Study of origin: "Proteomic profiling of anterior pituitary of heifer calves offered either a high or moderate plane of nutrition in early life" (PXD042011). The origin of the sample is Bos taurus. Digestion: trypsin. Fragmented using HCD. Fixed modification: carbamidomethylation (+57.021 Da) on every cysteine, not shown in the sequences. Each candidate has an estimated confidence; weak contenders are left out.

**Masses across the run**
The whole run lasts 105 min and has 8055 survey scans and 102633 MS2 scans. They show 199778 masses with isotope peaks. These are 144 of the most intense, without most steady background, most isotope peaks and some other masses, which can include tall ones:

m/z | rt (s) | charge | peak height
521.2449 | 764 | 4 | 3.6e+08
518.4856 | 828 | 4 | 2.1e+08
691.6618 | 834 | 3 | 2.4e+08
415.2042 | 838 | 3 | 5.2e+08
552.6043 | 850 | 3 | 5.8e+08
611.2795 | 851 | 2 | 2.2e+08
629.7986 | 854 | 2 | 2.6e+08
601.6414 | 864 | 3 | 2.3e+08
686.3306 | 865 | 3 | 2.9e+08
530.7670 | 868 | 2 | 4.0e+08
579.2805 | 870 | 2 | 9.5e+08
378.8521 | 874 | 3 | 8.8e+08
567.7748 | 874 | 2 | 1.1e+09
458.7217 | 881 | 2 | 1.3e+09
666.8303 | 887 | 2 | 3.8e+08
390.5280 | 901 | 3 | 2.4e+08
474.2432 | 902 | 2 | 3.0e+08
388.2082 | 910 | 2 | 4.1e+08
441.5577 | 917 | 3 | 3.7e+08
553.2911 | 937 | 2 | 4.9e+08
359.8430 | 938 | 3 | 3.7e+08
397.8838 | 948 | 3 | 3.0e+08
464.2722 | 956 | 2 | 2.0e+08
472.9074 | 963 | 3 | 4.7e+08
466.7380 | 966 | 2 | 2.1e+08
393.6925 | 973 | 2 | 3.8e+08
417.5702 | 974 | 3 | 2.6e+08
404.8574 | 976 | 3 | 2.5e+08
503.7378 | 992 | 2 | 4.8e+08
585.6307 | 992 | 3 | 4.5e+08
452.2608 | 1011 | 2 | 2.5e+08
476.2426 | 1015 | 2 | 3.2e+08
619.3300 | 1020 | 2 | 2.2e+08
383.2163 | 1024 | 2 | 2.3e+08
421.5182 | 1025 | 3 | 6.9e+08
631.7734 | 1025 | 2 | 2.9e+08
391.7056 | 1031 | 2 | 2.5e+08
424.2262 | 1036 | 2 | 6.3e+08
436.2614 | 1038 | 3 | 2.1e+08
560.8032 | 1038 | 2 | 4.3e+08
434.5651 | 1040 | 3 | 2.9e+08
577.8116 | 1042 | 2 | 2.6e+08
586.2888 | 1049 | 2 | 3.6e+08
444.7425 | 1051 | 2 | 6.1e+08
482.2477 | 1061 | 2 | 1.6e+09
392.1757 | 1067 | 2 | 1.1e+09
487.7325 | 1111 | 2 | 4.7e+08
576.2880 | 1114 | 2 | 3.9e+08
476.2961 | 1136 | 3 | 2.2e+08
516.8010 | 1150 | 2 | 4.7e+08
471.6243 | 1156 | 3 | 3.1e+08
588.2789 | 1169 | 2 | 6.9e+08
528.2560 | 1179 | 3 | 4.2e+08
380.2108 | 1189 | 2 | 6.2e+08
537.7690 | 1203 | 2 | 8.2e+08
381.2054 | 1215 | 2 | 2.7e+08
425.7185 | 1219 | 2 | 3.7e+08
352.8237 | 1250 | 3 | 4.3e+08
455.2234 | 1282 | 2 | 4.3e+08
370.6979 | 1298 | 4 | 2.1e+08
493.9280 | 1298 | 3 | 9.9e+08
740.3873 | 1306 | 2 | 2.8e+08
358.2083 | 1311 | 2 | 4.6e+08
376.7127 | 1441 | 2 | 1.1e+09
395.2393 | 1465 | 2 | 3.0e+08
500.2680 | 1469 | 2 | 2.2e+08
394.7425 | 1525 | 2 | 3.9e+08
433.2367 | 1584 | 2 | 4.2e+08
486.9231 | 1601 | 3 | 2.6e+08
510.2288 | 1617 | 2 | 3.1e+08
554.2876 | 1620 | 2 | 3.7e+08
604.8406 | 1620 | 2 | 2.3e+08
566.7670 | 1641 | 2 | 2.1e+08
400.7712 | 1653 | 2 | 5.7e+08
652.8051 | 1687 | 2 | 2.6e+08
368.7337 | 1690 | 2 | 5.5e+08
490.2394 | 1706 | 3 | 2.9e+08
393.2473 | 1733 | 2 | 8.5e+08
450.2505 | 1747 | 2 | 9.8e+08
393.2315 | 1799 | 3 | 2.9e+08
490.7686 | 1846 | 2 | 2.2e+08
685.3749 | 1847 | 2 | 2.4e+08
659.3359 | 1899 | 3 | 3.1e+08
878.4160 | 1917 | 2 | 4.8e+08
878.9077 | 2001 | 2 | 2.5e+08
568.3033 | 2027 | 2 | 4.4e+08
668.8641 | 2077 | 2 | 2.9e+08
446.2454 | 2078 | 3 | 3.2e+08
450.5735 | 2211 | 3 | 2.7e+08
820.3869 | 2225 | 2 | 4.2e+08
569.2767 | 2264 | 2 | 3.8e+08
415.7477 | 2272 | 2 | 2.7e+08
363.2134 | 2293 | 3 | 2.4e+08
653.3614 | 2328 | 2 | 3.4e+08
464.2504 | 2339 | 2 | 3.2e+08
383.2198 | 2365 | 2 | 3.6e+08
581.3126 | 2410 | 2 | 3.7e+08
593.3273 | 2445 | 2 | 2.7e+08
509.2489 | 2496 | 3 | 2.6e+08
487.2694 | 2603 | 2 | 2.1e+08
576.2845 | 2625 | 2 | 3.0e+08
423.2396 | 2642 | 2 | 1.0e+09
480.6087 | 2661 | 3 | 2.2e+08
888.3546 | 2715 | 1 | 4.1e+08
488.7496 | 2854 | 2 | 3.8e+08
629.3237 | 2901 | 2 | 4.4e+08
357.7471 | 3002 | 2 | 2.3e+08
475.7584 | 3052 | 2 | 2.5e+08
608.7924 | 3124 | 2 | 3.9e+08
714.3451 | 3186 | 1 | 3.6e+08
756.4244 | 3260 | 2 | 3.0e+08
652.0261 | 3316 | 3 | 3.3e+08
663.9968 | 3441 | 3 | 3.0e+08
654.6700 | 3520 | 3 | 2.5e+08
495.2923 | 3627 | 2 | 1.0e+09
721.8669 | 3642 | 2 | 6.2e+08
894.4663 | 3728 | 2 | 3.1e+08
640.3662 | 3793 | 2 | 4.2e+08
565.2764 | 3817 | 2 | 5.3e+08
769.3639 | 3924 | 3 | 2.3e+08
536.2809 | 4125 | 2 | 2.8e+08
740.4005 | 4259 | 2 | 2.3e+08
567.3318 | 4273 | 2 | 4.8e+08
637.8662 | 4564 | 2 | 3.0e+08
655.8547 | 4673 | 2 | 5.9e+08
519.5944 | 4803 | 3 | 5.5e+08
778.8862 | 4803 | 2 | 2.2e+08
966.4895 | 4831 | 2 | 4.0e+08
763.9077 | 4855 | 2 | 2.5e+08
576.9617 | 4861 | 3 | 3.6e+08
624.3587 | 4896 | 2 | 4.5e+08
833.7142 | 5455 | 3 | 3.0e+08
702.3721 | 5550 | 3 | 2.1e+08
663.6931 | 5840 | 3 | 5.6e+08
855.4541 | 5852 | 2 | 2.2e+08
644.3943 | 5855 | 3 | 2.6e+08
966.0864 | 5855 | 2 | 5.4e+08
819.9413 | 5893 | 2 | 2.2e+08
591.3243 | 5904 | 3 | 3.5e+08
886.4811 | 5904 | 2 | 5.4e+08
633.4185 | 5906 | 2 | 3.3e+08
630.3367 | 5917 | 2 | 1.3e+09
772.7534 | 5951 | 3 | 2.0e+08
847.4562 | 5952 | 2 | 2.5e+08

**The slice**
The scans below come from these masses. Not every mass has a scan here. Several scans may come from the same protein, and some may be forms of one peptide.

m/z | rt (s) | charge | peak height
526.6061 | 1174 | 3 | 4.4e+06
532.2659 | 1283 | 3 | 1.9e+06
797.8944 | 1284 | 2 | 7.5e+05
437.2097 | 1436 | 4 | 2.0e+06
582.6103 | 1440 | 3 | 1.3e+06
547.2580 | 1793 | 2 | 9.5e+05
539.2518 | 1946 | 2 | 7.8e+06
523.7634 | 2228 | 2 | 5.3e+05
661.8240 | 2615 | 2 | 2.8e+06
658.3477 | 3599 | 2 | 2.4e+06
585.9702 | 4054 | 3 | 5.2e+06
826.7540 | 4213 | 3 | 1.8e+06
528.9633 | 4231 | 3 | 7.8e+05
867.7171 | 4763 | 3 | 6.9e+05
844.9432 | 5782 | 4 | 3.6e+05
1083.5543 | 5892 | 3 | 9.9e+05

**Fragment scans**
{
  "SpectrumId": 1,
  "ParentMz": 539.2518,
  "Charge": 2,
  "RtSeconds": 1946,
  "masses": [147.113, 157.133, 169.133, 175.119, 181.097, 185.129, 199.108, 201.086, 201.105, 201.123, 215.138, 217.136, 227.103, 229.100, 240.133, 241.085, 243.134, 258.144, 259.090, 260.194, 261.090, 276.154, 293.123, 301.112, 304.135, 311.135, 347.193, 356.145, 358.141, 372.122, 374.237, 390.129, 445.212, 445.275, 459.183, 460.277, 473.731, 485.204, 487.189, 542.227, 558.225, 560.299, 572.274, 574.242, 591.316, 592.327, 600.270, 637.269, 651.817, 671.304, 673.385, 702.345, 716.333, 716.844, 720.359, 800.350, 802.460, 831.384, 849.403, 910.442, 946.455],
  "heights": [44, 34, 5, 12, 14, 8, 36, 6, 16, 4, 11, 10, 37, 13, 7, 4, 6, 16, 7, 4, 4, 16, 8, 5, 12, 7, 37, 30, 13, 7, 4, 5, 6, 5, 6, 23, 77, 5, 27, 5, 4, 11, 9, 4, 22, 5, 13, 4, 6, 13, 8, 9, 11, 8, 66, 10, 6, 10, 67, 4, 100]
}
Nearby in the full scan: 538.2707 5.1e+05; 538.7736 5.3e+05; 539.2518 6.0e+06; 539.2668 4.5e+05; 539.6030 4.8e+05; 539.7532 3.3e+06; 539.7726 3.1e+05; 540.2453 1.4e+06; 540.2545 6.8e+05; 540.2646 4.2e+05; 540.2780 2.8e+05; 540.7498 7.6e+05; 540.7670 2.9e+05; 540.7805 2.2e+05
Call: MPEEMLAEK
Reliability: firm, 99%
Lower-ranked matches: none
Explained peaks:
ion	m/z
y1	147.113
internal LA-CO	157.133
internal LA	185.129
internal PE-CO	199.108
internal AE	201.086
a2	201.105
internal PE	227.103
b2	229.100
y2-H2O	258.144
internal EM	261.090
y2	276.154
y3	347.193
internal PEE	356.145
b3	358.141
internal EMLA	445.212
y4	460.277
y8²⁺	473.731
b4	487.189
y5	591.316
internal PEEML	600.270
internal PEEMLA	671.304
y6-H2O	702.345
y6	720.359
y7-H2O	831.384
y7	849.403
y8	946.455

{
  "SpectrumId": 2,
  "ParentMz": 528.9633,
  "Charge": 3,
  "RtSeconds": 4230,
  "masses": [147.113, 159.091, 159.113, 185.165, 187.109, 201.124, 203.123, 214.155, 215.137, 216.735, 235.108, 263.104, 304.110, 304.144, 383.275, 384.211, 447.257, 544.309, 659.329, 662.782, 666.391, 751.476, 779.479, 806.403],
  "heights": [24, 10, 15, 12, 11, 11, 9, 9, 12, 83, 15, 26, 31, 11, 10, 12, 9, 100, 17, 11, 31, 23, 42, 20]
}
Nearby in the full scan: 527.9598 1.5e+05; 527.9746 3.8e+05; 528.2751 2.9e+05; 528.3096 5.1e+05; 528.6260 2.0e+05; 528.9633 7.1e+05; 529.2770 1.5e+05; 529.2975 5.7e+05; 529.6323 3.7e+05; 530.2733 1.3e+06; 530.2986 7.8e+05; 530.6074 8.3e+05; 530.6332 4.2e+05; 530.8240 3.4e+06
Call: LRIPEGLFDPSNVK
Reliability: firm, 99%
Lower-ranked matches: none
Explained peaks:
ion	m/z
y1	147.113
internal FD-CO	235.108
internal FD	263.104
b3	383.275
y4	447.257
y5	544.309
y6	659.329
b6	666.391
a7	751.476
b7	779.479
y7	806.403

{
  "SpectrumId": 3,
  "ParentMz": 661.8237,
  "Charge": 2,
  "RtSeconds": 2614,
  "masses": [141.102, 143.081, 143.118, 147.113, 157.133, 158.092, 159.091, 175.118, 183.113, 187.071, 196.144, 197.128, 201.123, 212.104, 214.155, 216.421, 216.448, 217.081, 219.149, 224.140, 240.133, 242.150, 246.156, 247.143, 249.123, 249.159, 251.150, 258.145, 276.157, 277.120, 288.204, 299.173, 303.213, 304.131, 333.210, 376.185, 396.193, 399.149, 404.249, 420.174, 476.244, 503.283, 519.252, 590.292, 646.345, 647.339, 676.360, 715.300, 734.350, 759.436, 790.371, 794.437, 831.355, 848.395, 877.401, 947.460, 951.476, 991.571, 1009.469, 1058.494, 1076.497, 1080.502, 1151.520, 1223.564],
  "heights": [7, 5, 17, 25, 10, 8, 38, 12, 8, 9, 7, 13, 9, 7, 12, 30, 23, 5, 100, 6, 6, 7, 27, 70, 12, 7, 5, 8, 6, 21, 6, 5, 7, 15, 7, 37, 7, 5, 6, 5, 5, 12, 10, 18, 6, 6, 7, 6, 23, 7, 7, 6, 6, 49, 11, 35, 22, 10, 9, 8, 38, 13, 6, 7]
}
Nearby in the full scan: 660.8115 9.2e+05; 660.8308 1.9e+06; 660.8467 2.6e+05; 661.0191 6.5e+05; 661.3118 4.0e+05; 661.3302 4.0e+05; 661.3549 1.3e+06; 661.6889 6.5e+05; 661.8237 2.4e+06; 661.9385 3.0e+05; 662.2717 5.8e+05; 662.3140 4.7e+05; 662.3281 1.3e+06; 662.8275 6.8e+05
Call: VFEVNACNLEK
Reliability: firm, 99%
Lower-ranked matches: none
Explained peaks:
ion	m/z
y1	147.113
a2	219.149
b2	247.143
internal FE-CO	249.123
y2-H2O	258.145
y2	276.157
internal FE	277.120
b3	376.185
y4	503.283
y6	734.350
y7-NH3	831.355
y7	848.395
y8	947.460
y9-H2O	1058.494
y9	1076.497
y10	1223.564
Further peaks fit a co-eluting peptide: APAIRPGGTLGLSEAAASDAR [z=3] - y1 175.118, b3 240.133, y2 246.156, y5 519.252, y6 590.292, y8 790.371, y9 877.401, b11 991.571

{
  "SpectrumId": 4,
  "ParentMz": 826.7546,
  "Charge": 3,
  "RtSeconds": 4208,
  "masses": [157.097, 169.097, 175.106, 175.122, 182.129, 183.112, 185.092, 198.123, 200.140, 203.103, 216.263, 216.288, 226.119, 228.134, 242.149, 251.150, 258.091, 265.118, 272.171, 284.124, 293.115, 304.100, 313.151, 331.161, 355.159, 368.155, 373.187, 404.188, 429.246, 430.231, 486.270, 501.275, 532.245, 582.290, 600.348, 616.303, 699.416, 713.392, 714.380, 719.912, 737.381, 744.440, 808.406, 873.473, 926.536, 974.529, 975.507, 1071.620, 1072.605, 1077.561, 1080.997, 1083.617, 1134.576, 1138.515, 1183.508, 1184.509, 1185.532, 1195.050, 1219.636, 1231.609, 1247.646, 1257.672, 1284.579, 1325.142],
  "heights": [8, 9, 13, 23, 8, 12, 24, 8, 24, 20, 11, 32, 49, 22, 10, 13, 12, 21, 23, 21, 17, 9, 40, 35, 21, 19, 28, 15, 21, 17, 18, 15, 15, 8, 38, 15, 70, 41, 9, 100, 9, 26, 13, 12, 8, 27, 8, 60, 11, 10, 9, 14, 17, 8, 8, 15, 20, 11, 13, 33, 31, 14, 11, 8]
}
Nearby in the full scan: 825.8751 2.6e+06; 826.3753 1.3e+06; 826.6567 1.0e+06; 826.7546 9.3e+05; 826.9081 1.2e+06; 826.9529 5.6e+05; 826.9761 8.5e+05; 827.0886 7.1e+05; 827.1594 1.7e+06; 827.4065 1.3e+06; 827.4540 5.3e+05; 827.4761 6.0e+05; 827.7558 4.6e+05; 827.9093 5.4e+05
Call: YETTIRPICLPCTEGSIQALR
Reliability: good, 90%
Lower-ranked matches: none
Explained peaks:
ion	m/z
y1	175.122
a2	265.118
b2	293.115
y11²⁺	616.303
y7	744.440
y8	873.473
b8	974.529
b9	1134.576
y11	1231.609
b10	1247.646

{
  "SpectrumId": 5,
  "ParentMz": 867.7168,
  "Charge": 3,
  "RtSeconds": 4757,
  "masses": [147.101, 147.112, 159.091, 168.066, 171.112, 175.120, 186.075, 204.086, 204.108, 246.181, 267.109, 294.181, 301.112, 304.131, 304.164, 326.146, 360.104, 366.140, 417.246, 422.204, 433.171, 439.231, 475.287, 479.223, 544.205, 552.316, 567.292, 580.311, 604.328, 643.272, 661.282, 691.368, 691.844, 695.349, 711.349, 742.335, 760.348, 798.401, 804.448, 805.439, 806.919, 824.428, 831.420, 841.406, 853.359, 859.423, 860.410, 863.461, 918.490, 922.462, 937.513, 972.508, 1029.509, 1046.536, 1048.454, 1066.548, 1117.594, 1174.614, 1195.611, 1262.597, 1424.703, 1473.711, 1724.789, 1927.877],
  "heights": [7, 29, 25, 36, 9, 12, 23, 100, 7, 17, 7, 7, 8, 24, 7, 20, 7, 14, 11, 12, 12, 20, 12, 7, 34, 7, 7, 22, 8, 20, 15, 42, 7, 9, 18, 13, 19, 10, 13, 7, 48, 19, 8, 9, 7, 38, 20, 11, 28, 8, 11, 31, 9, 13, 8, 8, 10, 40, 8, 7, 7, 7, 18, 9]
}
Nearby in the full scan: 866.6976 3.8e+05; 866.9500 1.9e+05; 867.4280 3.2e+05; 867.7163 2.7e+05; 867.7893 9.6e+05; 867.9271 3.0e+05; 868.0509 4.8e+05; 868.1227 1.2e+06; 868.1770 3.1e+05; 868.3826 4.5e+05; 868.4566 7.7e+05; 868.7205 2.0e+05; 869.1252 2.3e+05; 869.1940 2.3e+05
Call: DNATEQEILMYLER with an N-glycan of about 876 Da, composition not settled
Reliability: good, 90%
Lower-ranked matches: none
Explained peaks:
ion	m/z
HexNAc-2H2O oxonium	168.066
y1	175.120
HexNAc-H2O oxonium	186.075
HexNAc oxonium	204.086
b3	301.112
y2	304.164
HexHexNAc oxonium	366.140
y3	417.246
y4	580.311
y5	711.349
y6	824.428
y7	937.513
y8	1066.548
y11	1424.703
Y0	1724.789
Y1	1927.877

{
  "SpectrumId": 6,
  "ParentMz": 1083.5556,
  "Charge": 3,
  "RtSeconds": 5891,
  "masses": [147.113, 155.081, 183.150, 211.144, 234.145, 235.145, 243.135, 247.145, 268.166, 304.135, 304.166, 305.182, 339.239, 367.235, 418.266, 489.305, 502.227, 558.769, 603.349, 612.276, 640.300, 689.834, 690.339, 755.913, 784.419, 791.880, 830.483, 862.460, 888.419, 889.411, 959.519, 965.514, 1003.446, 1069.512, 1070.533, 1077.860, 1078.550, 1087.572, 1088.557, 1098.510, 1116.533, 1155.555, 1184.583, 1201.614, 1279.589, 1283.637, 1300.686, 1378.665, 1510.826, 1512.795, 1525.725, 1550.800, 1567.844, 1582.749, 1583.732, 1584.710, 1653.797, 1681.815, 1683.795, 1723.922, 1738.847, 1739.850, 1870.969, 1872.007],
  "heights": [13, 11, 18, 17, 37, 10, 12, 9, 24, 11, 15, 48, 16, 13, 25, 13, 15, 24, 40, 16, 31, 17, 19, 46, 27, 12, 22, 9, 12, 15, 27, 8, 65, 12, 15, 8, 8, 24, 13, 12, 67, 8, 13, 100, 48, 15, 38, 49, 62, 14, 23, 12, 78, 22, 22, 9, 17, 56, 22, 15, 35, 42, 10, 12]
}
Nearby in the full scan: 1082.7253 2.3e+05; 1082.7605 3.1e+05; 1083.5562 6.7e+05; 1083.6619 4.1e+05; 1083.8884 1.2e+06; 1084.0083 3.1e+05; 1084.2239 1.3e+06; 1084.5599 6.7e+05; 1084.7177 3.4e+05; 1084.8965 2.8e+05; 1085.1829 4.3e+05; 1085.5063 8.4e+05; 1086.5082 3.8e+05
Call: NPREDYLDIYVFGVGPLVNQENINALASK
Reliability: firm, 99%
Lower-ranked matches: none
Explained peaks:
ion	m/z
y1	147.113
internal GP	155.081
internal PL-CO	183.150
internal PL	211.144
y2	234.145
internal VF	247.145
internal GPL	268.166
internal VFG	304.166
y3	305.182
internal VGPL	367.235
y4	418.266
y5	489.305
b8²⁺	502.227
b9²⁺	558.769
y6	603.349
b5	612.276
b10²⁺	640.300
b11²⁺	689.834
b11²⁺ isotope	690.339
y14²⁺	755.913
y15²⁺	784.419
b13²⁺	791.880
y17²⁺	862.460
b7	888.419
y9	959.519
b8	1003.446
y10	1087.572
b9-H2O	1098.510
b9	1116.533
y11-NH3	1184.583
y11	1201.614
b10	1279.589
y12	1300.686
b11	1378.665
y14	1510.826
b12	1525.725
y15-NH3	1550.800
y15	1567.844
b13	1582.749
b14	1681.815
y17	1723.922
b15	1738.847
b15 isotope	1739.850

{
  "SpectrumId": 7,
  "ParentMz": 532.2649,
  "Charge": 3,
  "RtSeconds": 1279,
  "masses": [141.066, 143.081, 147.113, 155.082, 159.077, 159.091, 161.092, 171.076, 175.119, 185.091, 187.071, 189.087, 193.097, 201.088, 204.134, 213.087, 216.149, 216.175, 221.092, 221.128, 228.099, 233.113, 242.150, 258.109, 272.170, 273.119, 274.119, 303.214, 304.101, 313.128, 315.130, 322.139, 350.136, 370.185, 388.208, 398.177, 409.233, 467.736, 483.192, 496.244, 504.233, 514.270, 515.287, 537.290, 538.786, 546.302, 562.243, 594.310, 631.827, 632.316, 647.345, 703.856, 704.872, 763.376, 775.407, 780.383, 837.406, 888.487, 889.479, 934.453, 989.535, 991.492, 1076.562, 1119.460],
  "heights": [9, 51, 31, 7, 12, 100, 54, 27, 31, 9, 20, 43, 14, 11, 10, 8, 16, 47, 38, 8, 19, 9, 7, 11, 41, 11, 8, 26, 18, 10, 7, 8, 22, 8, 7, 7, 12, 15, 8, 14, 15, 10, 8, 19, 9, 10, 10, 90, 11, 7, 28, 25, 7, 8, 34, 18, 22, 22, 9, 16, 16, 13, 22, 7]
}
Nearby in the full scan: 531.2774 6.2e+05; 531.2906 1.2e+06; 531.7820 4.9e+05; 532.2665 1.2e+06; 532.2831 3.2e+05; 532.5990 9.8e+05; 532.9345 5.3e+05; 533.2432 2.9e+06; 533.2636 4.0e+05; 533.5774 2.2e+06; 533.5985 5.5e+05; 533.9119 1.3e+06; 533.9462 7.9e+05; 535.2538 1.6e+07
Call: STGSWSTLQTQDRK
Reliability: firm, 99%
Lower-ranked matches: none
Explained peaks:
ion	m/z
y1	147.113
immonium W	159.091
a2	161.092
b2-H2O	171.076
b2	189.087
b3-H2O	228.099
y2	303.214
b4-H2O	315.130
y6²⁺	388.208
y9²⁺	538.786
y4	546.302
y10²⁺	631.827
y5	647.345
y12²⁺	703.856
y6	775.407
y7	888.487
y8	989.535
y9	1076.562
Further peaks fit a co-eluting peptide: YGEAGEGPGWGGAHPR [z=3] - y1 175.119, b2 221.092, y2 272.170, b3 350.136, y3 409.233, y5 537.290, y6 594.310, y7 780.383, y8 837.406

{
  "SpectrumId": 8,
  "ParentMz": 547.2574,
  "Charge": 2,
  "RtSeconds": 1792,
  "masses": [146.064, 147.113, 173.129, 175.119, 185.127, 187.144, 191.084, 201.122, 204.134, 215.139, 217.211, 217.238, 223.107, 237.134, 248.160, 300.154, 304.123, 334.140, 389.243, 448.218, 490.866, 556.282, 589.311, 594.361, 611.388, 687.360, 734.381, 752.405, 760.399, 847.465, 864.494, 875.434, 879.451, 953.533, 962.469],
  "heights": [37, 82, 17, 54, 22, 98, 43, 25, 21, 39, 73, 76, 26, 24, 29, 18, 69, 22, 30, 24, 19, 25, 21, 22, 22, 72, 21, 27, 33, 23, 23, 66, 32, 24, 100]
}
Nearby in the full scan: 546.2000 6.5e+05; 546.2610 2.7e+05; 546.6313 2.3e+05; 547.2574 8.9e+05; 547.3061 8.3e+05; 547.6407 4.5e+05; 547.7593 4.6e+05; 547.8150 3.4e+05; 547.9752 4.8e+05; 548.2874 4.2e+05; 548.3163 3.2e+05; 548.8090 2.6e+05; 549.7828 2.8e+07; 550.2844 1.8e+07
Call: MSDEEILEK
Reliability: good, 85%
Lower-ranked matches: none
Explained peaks:
ion	m/z
y1	147.113
a2	191.084
y3	389.243
y6	760.399
y7	875.434
y8	962.469

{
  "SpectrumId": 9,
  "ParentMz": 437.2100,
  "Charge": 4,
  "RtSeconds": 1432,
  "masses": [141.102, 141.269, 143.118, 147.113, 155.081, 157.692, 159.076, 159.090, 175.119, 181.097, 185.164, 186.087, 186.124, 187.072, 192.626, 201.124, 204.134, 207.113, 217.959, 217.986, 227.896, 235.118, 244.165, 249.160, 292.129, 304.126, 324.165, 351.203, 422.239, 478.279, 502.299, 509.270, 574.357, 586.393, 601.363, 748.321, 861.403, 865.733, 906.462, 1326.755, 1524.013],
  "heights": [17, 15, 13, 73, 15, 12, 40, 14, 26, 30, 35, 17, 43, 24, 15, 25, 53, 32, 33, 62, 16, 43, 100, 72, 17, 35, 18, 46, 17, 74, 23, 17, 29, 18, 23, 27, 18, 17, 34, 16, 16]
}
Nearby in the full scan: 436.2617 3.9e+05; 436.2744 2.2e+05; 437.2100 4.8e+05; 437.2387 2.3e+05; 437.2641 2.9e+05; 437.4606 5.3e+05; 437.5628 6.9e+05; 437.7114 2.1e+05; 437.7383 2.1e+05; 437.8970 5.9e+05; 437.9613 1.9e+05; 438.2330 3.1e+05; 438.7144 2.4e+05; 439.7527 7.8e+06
Call: QFNHTHICAGASAFGK
Reliability: good, 90%
Lower-ranked matches: none
Explained peaks:
ion	m/z
y1	147.113
y2-H2O	186.124
y2	204.134
y3	351.203
y4	422.239
y5	509.270
b6-NH3	748.321
b7-NH3	861.403

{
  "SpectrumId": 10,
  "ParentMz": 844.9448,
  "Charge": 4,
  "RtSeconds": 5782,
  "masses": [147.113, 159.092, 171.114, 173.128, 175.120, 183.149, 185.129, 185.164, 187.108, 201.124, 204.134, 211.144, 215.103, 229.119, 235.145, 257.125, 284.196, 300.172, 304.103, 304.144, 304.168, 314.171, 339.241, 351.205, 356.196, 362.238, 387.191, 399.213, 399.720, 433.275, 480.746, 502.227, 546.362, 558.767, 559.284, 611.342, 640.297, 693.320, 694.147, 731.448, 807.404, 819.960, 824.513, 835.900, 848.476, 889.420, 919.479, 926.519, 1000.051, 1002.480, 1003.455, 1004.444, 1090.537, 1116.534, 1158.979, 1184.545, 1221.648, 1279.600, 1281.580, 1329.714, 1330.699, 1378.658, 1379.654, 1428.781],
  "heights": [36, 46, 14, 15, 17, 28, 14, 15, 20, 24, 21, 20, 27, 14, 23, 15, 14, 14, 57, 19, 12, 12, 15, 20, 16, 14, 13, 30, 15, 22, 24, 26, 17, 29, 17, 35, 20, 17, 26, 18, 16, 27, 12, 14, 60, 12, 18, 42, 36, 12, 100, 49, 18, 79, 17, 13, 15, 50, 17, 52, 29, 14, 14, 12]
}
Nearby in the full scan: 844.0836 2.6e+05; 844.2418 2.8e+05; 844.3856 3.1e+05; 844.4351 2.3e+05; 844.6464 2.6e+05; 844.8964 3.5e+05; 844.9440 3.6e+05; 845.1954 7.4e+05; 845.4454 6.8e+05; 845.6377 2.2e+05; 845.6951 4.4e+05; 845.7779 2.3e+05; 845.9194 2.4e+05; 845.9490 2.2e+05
Compared with scan 6, the neutral mass is about 128.11 Da heavier. Shared peaks include scan 6's b8, b8²⁺, b9, b9²⁺, b10, b10²⁺, b11 and y1. Shifted by that mass, divided by the ion's charge: scan 6's y4 to 546.362 (y5 here), y6 to 731.448 (y7 here), y11 to 1329.714 (y12 here), y12 to 1428.781 (y13 here), y14²⁺ to 819.960 (y15²⁺ here).
Call: NPREDYLDIYVFGVGPLVNQENINALASKK
Reliability: good, 90%
Lower-ranked matches: none
Explained peaks:
ion	m/z
y1	147.113
internal PL-CO	183.149
internal AL	185.129
internal LD-CO	201.124
internal PL	211.144
internal LD	229.119
internal VFG	304.168
y3	362.238
y4	433.275
b8²⁺	502.227
y5	546.362
b9²⁺	558.767
b10²⁺	640.297
y7	731.448
y15²⁺	819.960
y16²⁺	848.476
y18²⁺	926.519
y19²⁺	1000.051
b8	1003.455
b9	1116.534
b10	1279.600
y12	1329.714
b11	1378.658
b11 isotope	1379.654
y13	1428.781

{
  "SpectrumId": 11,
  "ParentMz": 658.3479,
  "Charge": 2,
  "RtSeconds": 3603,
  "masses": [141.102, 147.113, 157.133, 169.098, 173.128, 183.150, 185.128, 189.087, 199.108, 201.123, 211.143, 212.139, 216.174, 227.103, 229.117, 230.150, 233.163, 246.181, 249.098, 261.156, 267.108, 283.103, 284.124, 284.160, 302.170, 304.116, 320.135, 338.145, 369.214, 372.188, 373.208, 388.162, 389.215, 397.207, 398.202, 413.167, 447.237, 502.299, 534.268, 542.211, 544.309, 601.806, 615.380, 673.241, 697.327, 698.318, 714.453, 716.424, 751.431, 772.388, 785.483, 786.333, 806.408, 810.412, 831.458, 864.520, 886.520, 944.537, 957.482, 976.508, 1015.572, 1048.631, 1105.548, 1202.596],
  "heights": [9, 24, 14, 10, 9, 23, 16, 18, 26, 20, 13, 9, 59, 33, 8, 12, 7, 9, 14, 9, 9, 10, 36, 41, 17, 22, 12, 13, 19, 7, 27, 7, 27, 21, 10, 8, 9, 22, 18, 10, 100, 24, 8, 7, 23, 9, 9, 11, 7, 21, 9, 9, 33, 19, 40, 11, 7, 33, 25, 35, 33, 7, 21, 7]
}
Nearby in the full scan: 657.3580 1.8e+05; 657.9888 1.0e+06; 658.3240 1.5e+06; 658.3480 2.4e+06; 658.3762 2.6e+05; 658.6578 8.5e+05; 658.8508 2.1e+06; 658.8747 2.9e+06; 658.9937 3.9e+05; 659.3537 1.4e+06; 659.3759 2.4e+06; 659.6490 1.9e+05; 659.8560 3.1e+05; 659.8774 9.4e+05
Relative to scan 2, the neutral mass is about 269.19 Da lighter. The peaks in common include that scan's y1, y5 and y7. Shifted by that mass: that scan's b6 to 397.207 (b4 here).
Call: IPEGLFDPSNVK
Reliability: firm, 99%
Lower-ranked matches: none
Explained peaks:
ion	m/z
y1	147.113
a2	183.150
b2	211.143
y2	246.181
internal PEG	284.124
a4	369.214
b4	397.207
internal PSNV	398.202
y5	544.309
y11²⁺	601.806
b7	772.388
y7	806.408
y9	976.508
y10	1105.548
y11	1202.596
Further peaks fit a co-eluting peptide: TSIAIDTIINQK [z=2] - b2 189.087, b3 302.170, b4 373.208, y3 389.215, y4 502.299, y5 615.380, y7 831.458, y8 944.537, y9 1015.572

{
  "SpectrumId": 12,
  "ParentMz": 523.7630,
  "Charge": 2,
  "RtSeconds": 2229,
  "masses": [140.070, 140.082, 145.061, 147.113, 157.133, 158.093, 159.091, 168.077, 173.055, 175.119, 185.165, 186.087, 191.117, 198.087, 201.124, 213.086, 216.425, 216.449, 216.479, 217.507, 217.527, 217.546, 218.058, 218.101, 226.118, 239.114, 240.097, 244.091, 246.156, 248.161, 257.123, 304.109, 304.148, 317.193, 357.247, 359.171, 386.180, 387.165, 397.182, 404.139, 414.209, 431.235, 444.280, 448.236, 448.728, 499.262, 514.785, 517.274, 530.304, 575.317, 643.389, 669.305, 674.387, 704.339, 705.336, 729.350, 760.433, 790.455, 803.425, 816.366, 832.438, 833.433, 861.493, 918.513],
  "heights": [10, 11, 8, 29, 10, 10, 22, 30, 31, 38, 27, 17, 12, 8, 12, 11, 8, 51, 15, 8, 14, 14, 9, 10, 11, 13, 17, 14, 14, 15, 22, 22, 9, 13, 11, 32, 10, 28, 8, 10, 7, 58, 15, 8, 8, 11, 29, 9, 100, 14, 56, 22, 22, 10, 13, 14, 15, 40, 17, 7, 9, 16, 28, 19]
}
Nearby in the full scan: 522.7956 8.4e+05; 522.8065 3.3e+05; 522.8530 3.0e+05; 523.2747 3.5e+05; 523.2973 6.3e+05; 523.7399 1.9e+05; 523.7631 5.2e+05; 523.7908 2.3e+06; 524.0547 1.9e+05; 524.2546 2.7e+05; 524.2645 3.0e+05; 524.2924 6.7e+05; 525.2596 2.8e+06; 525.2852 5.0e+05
Call: DGAEVMSPLK
Reliability: good, 90%
Lower-ranked matches: none
Explained peaks:
ion	m/z
a2	145.061
y1	147.113
b2	173.055
b3	244.091
y3	357.247
y4	444.280
y5	575.317
y6	674.387
y7	803.425

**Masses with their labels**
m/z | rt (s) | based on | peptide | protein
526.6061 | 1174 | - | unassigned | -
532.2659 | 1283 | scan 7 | STGSWSTLQTQDRK | CFB
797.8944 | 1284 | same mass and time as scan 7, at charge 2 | STGSWSTLQTQDRK | CFB
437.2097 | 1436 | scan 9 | QFNHTHICAGASAFGK | ETFA
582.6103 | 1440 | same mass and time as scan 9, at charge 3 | QFNHTHICAGASAFGK | ETFA
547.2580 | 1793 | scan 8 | MSDEEILEK | PAK1
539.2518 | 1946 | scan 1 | MPEEMLAEK | BREH1
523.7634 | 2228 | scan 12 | DGAEVMSPLK | ACTL6B
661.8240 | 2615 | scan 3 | VFEVNACNLEK | LARS1
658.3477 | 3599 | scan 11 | IPEGLFDPSNVK | ACTL6B
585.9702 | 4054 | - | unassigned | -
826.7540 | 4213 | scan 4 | YETTIRPICLPCTEGSIQALR | CFB
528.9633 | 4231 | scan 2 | LRIPEGLFDPSNVK | ACTL6B
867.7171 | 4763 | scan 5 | DNATEQEILMYLER plus an N-glycan near 876 Da; its composition is open | PSAP
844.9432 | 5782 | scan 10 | NPREDYLDIYVFGVGPLVNQENINALASKK | CFB
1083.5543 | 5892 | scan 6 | NPREDYLDIYVFGVGPLVNQENINALASK | CFB

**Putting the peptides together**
- Scans 2, 11 and 12: 3 peptides of Actin-like protein 6B (ACTL6B, A4FUX8). These scans cover residues 77-86 and 299-312 of its 426 residues.
- Scans 4, 6, 7 and 10: 4 peptides of Complement factor B (CFB, P81187). These scans cover residues 78-91, 417-446 and 588-608 of its 761 residues.